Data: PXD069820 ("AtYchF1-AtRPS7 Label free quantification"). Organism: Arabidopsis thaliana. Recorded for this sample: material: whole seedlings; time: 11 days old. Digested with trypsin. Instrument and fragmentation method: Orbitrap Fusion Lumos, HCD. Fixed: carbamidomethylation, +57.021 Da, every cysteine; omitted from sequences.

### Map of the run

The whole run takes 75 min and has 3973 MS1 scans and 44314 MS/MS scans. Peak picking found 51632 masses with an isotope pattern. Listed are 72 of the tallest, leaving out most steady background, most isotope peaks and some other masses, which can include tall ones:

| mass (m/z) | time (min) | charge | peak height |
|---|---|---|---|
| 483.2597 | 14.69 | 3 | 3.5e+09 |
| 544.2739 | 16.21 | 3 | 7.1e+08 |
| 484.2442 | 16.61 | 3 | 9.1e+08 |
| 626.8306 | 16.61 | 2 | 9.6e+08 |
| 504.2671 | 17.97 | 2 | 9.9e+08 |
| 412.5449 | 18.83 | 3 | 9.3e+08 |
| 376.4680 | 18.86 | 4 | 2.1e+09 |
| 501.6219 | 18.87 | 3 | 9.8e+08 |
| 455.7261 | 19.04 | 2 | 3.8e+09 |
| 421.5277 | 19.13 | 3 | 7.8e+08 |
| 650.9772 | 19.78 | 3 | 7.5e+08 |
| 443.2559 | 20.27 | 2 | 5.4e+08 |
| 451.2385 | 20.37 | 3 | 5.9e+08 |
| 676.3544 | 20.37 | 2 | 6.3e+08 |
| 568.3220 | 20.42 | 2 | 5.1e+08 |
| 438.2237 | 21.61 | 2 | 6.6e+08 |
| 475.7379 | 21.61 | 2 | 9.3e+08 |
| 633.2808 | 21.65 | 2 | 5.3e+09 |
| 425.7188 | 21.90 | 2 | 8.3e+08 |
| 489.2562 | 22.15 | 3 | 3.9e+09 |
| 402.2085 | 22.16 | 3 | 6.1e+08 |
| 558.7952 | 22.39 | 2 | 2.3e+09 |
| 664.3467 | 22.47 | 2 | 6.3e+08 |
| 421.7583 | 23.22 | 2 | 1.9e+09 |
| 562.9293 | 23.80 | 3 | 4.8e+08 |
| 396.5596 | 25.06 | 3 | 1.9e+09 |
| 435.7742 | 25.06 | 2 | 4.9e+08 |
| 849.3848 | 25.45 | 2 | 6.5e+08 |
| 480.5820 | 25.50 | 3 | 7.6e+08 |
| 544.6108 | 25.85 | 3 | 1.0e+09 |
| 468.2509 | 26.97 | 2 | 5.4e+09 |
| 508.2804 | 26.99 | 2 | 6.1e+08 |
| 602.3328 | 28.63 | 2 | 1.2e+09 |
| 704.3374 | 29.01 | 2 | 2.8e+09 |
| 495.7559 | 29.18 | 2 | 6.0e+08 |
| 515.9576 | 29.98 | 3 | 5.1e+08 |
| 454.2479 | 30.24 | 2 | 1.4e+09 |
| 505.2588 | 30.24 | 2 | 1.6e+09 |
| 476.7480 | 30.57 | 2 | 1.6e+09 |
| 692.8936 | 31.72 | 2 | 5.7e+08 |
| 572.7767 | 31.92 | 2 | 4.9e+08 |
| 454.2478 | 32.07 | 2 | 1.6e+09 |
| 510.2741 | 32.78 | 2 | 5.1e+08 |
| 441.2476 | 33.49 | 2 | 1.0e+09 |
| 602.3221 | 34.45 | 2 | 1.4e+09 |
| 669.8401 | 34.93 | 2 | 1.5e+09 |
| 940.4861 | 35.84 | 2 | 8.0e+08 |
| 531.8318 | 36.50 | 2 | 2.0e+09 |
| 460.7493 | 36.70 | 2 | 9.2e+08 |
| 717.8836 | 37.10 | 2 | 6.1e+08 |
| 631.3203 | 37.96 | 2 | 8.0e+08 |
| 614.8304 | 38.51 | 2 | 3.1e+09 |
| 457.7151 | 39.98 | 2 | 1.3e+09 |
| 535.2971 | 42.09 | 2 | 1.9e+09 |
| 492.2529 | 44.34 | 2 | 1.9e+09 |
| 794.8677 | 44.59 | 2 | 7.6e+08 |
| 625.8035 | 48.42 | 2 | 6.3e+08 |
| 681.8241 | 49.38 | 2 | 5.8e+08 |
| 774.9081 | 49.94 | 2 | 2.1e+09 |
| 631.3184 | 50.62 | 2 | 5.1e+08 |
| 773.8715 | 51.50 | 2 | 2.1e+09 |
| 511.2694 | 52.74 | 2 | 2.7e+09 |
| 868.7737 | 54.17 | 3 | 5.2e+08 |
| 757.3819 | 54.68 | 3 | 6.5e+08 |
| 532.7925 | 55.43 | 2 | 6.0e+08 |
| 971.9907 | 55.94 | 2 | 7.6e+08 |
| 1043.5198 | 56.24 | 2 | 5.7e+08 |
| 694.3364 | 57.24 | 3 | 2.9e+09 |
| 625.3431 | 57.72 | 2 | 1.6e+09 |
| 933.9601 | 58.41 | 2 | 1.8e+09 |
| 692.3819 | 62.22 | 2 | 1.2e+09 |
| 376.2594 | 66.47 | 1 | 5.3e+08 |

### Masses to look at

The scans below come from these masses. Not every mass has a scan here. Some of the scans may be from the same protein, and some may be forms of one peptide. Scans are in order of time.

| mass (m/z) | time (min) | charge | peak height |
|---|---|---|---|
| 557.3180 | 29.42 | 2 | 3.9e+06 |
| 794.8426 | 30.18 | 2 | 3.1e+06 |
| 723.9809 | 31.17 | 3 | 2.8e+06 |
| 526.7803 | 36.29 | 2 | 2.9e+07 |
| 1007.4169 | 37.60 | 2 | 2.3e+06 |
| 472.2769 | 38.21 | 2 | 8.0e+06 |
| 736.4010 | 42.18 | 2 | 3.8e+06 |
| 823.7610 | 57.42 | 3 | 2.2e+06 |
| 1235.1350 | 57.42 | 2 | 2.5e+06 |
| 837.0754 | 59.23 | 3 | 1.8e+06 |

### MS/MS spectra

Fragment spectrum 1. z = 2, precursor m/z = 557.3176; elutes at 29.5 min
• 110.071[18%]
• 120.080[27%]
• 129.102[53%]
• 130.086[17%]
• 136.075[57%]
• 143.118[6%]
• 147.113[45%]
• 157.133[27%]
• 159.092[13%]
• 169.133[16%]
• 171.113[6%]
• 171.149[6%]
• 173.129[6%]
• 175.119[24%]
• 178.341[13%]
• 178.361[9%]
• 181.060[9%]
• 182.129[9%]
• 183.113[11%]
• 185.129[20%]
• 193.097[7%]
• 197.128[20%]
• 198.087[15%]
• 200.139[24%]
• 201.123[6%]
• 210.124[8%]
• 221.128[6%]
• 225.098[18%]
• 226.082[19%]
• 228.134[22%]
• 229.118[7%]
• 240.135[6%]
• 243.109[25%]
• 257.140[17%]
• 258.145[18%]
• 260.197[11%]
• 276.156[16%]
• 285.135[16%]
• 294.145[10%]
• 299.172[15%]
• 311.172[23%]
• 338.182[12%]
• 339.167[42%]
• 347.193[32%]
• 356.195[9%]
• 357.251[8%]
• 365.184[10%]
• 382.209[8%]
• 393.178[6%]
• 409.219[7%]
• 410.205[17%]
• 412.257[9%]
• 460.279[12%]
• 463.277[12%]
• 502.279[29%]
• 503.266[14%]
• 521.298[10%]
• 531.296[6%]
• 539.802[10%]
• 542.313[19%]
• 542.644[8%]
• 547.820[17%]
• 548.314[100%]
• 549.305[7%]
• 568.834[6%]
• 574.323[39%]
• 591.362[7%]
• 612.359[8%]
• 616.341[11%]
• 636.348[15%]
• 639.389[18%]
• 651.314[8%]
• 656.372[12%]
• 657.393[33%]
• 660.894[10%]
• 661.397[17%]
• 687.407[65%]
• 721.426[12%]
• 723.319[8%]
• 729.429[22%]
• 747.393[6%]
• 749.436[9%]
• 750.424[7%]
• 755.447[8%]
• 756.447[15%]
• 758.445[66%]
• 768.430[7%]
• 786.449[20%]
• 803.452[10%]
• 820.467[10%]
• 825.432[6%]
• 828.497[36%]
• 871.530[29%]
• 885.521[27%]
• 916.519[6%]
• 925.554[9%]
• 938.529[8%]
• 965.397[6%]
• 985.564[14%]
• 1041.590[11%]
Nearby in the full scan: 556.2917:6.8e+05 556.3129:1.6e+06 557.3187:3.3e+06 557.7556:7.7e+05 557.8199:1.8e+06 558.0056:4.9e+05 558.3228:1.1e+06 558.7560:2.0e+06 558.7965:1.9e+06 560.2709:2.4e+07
Annotated peaks: 147.113 [y1], 276.156 [y2], 347.193 [y3], 460.279 [y4], 574.323 [y5], 687.407 [y6], 758.445 [y7], 871.530 [y8], 985.564 [y9], 243.109 [b2], 356.195 [b3], 129.102 [y1-H2O], 130.086 [y1-NH3], 258.145 [y2-H2O], 225.098 [b2-H2O], 226.082 [b2-NH3], 338.182 [b3-H2O], 339.167 [b3-NH3], 409.219 [b4-H2O], 410.205 [b4-NH3], 636.348 [b6-H2O], 749.436 [b7-H2O], 750.424 [b7-NH3], 820.467 [b8-H2O], 548.314 [parent-H2O++], 299.172 [internal NLA], 412.257 [internal NLAL]
First choice: QNLALNIAEK - 0.99

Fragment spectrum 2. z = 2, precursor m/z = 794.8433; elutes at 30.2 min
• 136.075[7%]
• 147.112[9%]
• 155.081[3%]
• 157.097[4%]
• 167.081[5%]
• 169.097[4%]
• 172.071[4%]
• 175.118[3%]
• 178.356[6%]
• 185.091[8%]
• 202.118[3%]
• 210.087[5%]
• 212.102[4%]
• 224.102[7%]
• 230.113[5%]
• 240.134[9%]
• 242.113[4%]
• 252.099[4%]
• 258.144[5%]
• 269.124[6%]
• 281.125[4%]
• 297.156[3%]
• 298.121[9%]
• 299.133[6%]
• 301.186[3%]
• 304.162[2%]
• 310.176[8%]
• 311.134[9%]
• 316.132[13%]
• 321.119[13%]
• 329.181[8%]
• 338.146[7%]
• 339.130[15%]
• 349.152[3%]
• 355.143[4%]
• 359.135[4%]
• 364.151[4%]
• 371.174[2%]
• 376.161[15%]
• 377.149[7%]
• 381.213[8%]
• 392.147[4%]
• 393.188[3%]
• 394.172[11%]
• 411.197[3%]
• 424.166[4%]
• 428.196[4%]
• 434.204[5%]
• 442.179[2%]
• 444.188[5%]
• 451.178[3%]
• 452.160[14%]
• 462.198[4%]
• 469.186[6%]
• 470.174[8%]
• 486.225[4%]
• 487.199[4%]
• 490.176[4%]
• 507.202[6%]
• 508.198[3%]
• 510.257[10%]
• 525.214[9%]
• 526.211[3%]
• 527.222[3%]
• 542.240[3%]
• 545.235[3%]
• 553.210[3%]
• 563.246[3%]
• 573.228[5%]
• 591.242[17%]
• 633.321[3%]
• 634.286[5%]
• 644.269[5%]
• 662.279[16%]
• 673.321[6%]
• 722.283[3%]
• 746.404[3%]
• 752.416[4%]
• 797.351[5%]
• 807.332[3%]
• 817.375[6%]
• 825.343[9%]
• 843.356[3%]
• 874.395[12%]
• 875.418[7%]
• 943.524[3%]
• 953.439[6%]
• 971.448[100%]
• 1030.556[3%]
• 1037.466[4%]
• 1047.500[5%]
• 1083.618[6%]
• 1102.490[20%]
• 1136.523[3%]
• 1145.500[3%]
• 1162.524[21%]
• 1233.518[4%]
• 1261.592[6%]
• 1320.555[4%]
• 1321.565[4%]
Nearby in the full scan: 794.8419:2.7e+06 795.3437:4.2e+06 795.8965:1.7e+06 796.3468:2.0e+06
Annotated peaks: 147.112 [y1], 310.176 [y2], 381.213 [y3], 510.257 [y4], 673.321 [y5], 817.375 [y7], 874.395 [y8], 971.448 [y9], 486.225 [y9++], 1102.490 [y10], 1233.518 [y11], 1320.555 [y12], 172.071 [b2], 269.124 [b3], 487.199 [b5], 953.439 [y9-H2O], 252.099 [b3-NH3], 338.146 [b4-H2O], 339.130 [b4-NH3], 469.186 [b5-H2O], 470.174 [b5-NH3], 212.102 [internal PGG], 224.102 [internal GPS-H2O], 242.113 [internal GPS], 298.121 [internal PSM-H2O], 299.133 [internal PGGS], 316.132 [internal PSM], 364.151 [internal YEA], 462.198 [internal PGGSY], 591.242 [internal PGGSYE], 136.075 [imm Y], 1321.565 [y12 isotope]
First choice: NGPSMMPGGSYEAYK - 0.99
Probable second peptide in the scan: VSAAVDGDELTVEER (2+), giving 175.118 [y1], 258.144 [b3], 304.162 [y2], 329.181 [b4], 633.321 [y5], 746.404 [y6], 1047.500 [y9], 1162.524 [y10], 1261.592 [y11]

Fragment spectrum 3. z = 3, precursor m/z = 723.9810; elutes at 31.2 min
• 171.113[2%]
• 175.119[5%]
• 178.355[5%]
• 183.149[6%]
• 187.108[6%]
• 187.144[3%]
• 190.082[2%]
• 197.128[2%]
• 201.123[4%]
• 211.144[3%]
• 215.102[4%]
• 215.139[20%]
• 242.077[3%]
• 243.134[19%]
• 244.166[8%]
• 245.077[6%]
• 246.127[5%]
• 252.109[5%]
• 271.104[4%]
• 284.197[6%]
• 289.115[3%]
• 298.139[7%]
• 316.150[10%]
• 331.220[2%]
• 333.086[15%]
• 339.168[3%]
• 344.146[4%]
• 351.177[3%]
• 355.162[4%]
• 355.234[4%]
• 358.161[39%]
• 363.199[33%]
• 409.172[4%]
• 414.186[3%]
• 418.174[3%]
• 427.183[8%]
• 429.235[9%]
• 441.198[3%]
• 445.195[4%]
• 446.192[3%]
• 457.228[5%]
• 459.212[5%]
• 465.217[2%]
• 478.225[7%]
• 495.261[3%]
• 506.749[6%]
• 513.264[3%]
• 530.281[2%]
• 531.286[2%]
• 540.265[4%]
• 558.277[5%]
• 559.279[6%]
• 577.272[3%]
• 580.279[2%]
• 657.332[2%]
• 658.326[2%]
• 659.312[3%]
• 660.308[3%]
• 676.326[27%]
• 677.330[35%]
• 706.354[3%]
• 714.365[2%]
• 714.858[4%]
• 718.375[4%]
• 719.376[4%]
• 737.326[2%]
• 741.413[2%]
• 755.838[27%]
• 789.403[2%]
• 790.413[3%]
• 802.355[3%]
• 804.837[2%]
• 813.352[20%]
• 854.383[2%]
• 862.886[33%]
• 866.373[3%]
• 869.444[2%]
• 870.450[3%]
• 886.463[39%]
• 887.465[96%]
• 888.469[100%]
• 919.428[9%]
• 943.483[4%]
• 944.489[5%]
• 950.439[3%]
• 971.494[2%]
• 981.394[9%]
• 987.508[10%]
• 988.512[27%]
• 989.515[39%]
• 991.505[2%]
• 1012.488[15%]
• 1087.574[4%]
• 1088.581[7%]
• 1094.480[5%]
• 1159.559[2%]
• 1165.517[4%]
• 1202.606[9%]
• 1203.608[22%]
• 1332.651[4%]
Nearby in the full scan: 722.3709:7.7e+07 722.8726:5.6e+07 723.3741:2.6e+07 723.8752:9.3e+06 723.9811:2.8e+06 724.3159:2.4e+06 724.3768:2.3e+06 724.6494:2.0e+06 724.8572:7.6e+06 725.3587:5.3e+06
Annotated peaks: 175.119 [y1], 331.220 [y2], 577.272 [y8++], 755.838 [y12++], 813.352 [y13++], 862.886 [y14++], 919.428 [y15++], 333.086 [b3], 658.326 [y5-NH3], 950.439 [y7-NH3], 804.837 [y13-NH3++]
First choice: GDCIVDGGNEWYENTERR - 0.90
Probable second peptide in the scan: GILAIDESNATCGK (2+), giving 171.113 [b2], 284.197 [b3], 355.234 [b4], 737.326 [y7], 866.373 [y8], 981.394 [y9], 1094.480 [y10], 1165.517 [y11]

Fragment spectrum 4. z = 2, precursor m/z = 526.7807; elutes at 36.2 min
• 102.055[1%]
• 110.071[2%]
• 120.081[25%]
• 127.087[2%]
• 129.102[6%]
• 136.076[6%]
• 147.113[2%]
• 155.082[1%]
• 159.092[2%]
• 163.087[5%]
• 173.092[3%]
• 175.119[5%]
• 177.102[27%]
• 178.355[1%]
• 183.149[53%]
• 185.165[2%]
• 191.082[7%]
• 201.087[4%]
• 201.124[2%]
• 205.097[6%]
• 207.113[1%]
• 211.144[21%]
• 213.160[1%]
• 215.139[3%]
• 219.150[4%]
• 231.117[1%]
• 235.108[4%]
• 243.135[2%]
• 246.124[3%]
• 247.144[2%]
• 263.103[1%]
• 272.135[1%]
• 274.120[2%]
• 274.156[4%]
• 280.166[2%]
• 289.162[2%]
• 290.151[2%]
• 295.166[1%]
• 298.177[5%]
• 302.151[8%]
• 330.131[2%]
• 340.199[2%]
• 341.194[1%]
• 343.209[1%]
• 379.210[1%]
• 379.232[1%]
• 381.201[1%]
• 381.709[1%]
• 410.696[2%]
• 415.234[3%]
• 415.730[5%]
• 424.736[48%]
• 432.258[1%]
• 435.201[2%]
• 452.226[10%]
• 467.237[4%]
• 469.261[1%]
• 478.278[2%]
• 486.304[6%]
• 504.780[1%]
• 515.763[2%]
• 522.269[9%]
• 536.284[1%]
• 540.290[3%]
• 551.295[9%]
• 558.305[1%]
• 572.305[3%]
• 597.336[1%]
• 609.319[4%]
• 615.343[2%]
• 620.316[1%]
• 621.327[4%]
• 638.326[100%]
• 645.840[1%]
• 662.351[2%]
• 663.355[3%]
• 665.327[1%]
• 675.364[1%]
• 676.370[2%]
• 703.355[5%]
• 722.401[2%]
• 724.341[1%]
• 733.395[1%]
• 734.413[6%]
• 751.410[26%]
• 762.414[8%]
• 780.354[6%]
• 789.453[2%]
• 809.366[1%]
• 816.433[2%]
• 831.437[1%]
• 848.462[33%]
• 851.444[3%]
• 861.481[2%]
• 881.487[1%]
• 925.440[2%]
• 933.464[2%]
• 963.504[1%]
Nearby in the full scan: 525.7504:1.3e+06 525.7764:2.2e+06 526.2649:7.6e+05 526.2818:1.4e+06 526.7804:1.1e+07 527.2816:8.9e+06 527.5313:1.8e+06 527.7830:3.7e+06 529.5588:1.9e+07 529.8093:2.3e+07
Annotated peaks: 175.119 [y1], 289.162 [y2], 452.226 [y3], 551.295 [y4], 638.326 [y5], 751.410 [y6], 848.462 [y7], 424.736 [y7++], 205.097 [b2], 302.151 [b3], 415.234 [b4], 272.135 [y2-NH3], 435.201 [y3-NH3], 620.316 [y5-H2O], 733.395 [y6-H2O], 831.437 [y7-NH3], 415.730 [y7-H2O++], 177.102 [a2], 274.156 [a3], 183.149 [internal PI-CO], 201.124 [internal IS], 211.144 [internal PI], 280.166 [internal PIS-H2O], 298.177 [internal PIS], 120.081 [imm F], 136.076 [imm Y]
First choice: GFPISVYNR - 0.99

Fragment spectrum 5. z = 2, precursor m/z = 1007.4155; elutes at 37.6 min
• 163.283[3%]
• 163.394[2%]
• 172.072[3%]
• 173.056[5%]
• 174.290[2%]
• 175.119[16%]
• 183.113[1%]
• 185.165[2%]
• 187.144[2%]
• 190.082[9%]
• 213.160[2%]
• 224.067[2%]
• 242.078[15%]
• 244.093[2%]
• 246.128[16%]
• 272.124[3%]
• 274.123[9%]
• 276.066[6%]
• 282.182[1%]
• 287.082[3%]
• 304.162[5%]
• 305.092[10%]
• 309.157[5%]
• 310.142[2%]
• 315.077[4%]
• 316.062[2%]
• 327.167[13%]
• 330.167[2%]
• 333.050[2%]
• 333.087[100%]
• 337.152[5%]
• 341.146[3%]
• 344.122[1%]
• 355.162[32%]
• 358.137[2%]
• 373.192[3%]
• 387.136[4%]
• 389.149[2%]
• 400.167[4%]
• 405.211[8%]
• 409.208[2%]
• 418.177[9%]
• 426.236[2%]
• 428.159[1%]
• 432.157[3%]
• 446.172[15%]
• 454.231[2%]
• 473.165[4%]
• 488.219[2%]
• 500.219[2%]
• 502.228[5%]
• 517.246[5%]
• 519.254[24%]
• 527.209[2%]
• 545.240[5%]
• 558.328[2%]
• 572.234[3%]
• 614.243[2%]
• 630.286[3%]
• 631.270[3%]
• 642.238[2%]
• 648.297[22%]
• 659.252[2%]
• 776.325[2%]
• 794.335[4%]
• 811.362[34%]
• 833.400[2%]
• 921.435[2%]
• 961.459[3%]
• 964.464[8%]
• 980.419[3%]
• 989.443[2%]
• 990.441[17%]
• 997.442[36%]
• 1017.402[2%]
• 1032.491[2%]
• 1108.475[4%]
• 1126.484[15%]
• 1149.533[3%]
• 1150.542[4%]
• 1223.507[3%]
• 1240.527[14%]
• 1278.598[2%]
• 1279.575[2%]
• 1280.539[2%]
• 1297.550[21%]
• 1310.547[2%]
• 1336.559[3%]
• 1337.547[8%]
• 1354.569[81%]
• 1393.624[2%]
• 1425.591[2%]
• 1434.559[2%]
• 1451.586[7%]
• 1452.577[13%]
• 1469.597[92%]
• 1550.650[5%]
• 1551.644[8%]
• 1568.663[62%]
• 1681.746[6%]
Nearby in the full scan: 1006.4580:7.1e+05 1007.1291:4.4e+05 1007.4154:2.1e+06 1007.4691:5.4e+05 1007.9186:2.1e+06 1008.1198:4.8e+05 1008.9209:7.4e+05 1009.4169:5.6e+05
Annotated peaks: 175.119 [y1], 304.162 [y2], 405.211 [y3], 519.254 [y4], 648.297 [y5], 811.362 [y6], 997.442 [y7], 1126.484 [y8], 1240.527 [y9], 1297.550 [y10], 1354.569 [y11], 1469.597 [y12], 1568.663 [y13], 1681.746 [y14], 173.056 [b2], 333.087 [b3], 446.172 [b4], 545.240 [b5], 1017.402 [b10], 502.228 [y4-NH3], 630.286 [y5-H2O], 631.270 [y5-NH3], 794.335 [y6-NH3], 980.419 [y7-NH3], 1108.475 [y8-H2O], 1223.507 [y9-NH3], 1336.559 [y11-H2O], 1337.547 [y11-NH3], 1451.586 [y12-H2O], 1452.577 [y12-NH3], 1550.650 [y13-H2O], 1551.644 [y13-NH3], 776.325 [y13-NH3++], 315.077 [b3-H2O], 428.159 [b4-H2O], 305.092 [a3], 418.177 [a4], 517.246 [a5], 172.072 [internal GN], 185.165 [internal IV-CO], 213.160 [internal IV], 244.093 [internal NE], 246.128 [internal CI-CO], 272.124 [internal VDG], 274.123 [internal CI], 276.066 [internal DC], 344.122 [internal DGGN], 358.137 [internal GGNE], 373.192 [internal CIV], 389.149 [internal DCI], 488.219 [internal DCIV]
First choice: GDCIVDGGNEWYENTER - 0.99

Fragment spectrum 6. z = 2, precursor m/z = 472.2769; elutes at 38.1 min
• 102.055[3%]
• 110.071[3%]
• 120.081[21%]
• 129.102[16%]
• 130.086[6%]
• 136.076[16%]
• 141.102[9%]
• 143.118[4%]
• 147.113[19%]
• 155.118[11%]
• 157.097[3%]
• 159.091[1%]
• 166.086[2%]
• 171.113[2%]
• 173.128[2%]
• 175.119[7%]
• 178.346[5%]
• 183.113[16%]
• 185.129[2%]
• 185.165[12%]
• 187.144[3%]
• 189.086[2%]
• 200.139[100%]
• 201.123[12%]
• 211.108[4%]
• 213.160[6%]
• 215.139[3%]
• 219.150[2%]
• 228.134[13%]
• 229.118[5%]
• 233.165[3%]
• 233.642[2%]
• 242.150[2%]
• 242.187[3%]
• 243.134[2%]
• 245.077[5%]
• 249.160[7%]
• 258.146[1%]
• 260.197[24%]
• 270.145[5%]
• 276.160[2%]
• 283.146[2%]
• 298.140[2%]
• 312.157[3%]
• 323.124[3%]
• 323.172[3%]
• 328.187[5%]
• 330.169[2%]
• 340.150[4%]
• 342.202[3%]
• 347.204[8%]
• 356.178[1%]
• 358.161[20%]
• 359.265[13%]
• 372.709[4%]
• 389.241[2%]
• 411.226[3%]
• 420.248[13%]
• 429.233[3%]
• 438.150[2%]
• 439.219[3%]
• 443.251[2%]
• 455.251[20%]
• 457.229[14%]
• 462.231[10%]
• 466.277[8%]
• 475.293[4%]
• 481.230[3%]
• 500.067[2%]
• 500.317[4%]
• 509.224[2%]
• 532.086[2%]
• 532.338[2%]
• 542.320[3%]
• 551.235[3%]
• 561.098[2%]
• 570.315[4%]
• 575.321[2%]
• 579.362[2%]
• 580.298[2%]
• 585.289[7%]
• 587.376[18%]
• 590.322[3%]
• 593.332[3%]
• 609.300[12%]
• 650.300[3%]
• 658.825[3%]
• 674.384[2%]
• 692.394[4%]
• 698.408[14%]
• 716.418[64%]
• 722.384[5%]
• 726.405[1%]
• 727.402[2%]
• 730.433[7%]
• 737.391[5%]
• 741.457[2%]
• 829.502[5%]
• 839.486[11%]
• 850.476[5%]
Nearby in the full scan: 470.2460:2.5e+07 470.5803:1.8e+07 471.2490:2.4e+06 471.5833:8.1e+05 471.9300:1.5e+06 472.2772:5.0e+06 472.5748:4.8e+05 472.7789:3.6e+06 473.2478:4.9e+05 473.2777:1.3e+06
Annotated peaks: 147.113 [y1], 260.197 [y2], 359.265 [y3], 587.376 [y5], 716.418 [y6], 829.502 [y7], 228.134 [b2], 585.289 [b5], 129.102 [y1-H2O], 130.086 [y1-NH3], 242.187 [y2-H2O], 698.408 [y6-H2O], 211.108 [b2-NH3], 340.150 [b3-NH3], 200.139 [a2], 185.165 [internal IV-CO], 201.123 [internal DI-CO], 213.160 [internal IV], 215.139 [internal IE-CO], 229.118 [internal DI], 243.134 [internal IE], 245.077 [internal ED], 328.187 [internal DIV], 358.161 [internal IED], 457.229 [internal EDIV], 102.055 [imm E]
First choice: NIEDIVLK - 0.99

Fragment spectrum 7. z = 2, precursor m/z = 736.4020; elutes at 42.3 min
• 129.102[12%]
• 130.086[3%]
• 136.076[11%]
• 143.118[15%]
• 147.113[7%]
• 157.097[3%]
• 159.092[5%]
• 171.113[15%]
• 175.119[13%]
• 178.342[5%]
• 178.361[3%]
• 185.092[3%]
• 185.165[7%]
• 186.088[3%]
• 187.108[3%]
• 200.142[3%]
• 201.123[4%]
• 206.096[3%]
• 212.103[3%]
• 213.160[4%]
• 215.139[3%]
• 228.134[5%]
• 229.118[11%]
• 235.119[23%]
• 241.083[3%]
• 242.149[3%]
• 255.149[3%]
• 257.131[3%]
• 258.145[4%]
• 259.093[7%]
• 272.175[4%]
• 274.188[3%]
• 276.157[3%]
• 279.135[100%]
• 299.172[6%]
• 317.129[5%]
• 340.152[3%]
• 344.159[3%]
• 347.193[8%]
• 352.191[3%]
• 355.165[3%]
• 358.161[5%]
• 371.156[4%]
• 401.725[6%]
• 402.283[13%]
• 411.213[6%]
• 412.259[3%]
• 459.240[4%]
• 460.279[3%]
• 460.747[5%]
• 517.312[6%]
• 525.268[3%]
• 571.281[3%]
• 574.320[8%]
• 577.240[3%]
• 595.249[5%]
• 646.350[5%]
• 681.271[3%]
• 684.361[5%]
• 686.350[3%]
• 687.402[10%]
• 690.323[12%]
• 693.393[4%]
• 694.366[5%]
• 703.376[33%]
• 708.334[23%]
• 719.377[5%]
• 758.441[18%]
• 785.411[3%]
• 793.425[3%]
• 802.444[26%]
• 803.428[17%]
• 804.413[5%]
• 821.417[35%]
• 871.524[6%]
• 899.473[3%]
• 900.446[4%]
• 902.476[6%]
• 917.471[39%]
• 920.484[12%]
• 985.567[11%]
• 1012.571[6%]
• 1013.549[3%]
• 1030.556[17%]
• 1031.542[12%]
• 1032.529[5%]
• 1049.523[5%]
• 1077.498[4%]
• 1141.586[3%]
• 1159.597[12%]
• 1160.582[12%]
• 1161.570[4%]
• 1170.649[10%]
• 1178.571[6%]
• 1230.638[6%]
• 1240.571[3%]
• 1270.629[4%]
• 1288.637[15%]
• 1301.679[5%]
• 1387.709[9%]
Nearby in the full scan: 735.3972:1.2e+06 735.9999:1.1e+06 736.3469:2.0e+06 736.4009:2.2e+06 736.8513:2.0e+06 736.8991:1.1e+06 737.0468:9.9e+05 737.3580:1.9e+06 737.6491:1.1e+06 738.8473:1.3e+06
Relative to scan 1, this peptide measures about 358.17 Da heavier. Recurring here: scan 1's y2, y3, y4, y5, y6, y7, y8 and y9.
Annotated peaks: 147.113 [y1], 276.157 [y2], 347.193 [y3], 460.279 [y4], 574.320 [y5], 687.402 [y6], 758.441 [y7], 871.524 [y8], 985.567 [y9], 1170.649 [y11], 1301.679 [y12], 171.113 [b2], 129.102 [y1-H2O], 130.086 [y1-NH3], 258.145 [y2-H2O], 143.118 [a2]
First choice: AVMGQNLALNIAEK - 0.99

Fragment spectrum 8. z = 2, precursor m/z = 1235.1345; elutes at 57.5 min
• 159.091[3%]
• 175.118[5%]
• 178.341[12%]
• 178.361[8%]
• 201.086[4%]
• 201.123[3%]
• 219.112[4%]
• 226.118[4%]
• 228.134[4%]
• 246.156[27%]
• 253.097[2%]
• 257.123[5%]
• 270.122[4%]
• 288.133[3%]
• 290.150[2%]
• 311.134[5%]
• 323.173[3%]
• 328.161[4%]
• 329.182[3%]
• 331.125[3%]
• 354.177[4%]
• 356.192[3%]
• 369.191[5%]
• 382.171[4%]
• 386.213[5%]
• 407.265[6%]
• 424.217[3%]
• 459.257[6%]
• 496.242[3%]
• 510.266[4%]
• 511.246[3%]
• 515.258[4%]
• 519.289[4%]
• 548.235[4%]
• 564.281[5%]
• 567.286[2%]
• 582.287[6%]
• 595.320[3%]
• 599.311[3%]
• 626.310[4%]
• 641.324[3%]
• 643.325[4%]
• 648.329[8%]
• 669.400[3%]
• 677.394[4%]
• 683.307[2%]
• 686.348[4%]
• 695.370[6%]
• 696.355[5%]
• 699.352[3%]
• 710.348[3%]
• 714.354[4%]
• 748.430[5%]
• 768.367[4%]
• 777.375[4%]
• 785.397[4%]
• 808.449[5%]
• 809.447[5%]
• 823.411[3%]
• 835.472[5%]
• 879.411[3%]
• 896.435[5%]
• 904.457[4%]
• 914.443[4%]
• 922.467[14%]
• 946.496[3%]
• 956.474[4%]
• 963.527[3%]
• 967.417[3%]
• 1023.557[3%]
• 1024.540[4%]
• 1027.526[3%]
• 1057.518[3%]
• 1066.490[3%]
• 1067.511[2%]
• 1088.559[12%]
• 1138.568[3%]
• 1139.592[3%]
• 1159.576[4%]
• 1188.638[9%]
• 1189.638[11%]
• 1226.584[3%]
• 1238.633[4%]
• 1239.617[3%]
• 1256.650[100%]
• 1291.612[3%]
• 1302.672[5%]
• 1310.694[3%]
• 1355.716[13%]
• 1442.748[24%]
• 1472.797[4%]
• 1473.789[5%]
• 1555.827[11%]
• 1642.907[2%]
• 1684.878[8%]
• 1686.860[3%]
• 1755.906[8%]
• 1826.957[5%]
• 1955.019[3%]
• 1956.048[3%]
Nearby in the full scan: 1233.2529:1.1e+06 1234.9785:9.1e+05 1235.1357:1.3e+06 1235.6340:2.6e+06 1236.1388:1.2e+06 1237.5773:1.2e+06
Annotated peaks: 175.118 [y1], 246.156 [y2], 648.329 [y6], 777.375 [y7], 1088.559 [y10], 1159.576 [y11], 1256.650 [y12], 1355.716 [y13], 1442.748 [y14], 1555.827 [y15], 1684.878 [y16], 1755.906 [y17], 1826.957 [y18], 1955.019 [y19], 288.133 [b2], 515.258 [b4], 643.325 [b5], 714.354 [b6], 785.397 [b7], 914.443 [b8], 1027.526 [b9], 1310.694 [b12], 1238.633 [y12-H2O], 1239.617 [y12-NH3], 270.122 [b2-H2O], 369.191 [b3-H2O], 696.355 [b6-H2O], 768.367 [b7-NH3], 896.435 [b8-H2O], 201.086 [internal AE], 201.123 [internal TV], 228.134 [internal VQ], 257.123 [internal QQ], 328.161 [internal QQA], 329.182 [internal TVQ], 356.192 [internal VQQ], 159.091 [imm W]
First choice: WTVQQAAELSVPAPTIESSLDAR - 0.99

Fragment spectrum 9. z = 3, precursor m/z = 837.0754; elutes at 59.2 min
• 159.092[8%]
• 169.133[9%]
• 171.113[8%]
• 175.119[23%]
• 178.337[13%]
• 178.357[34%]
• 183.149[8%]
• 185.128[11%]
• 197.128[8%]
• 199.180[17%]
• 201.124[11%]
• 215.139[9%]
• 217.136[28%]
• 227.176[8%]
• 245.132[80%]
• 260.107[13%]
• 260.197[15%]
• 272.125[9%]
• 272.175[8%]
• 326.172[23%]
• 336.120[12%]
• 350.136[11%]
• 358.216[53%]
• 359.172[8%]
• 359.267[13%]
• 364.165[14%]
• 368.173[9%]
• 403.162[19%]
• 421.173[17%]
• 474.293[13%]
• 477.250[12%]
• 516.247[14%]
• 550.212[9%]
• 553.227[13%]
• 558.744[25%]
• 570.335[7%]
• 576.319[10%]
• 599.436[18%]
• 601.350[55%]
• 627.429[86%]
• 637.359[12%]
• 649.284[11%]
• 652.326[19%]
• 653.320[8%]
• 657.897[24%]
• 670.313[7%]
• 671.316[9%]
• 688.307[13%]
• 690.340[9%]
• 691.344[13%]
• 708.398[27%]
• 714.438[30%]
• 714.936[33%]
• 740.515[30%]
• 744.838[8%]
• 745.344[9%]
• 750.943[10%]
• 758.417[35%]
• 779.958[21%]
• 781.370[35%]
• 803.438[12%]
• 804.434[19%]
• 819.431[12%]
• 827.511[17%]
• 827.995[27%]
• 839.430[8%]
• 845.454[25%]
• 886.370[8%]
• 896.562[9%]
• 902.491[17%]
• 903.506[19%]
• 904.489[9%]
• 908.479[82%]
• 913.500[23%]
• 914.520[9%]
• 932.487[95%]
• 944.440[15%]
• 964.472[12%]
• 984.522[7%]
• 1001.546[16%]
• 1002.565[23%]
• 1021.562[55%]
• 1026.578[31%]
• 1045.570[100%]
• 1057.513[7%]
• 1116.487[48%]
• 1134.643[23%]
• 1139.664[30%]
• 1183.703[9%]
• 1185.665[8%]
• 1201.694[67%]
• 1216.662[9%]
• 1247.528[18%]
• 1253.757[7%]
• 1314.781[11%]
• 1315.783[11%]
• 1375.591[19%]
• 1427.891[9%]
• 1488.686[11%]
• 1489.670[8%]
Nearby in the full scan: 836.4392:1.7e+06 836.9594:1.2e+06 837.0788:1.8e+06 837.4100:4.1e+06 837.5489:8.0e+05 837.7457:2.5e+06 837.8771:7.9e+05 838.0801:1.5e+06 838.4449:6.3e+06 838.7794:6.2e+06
Annotated peaks: 260.197 [y2], 359.267 [y3], 474.293 [y4], 637.359 [y5], 708.398 [y6], 908.479 [y8], 1021.562 [y9], 1134.643 [y10], 368.173 [b3], 652.326 [b6], 781.370 [b7], 944.440 [b8], 1116.487 [b10], 558.744 [b10++], 1247.528 [b11], 1375.591 [b12], 688.307 [b12++], 1488.686 [b13], 744.838 [b13++], 819.431 [y7-H2O], 272.125 [internal AEA], 336.120 [internal YGD], 350.136 [internal EYG], 745.344 [b13++ isotope]
First choice: MVHNGIEYGDMQLIAEAYDVLK - 0.99

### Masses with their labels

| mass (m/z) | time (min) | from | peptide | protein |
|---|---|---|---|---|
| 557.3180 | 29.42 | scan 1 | QNLALNIAEK | PGD2 (or a close relative) |
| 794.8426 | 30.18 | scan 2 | NGPSMMPGGSYEAYK | PGD2 |
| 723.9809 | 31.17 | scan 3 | GDCIVDGGNEWYENTERR | PGD2 |
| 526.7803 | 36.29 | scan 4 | GFPISVYNR | PGD2 (or a close relative) |
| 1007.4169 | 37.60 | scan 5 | GDCIVDGGNEWYENTER | PGD2 |
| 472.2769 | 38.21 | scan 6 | NIEDIVLK | PGD2 |
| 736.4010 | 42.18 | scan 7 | AVMGQNLALNIAEK | PGD2 (or a close relative) |
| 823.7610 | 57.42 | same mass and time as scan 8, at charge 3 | WTVQQAAELSVPAPTIESSLDAR | PGD2 |
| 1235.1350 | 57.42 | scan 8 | WTVQQAAELSVPAPTIESSLDAR | PGD2 |
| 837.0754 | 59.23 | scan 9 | MVHNGIEYGDMQLIAEAYDVLK | PGD2 |

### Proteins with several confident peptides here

- Scans 1, 2, 3, 4, 5, 6, 7, 8 and 9: 9 peptides of 6-phosphogluconate dehydrogenase, decarboxylating 2 (PGD2, Q9FWA3). These scans cover residues 14-36, 99-116, 141-163, 189-210 and 271-293 of its 486 residues. 3 of the peptides could also come from a close relative.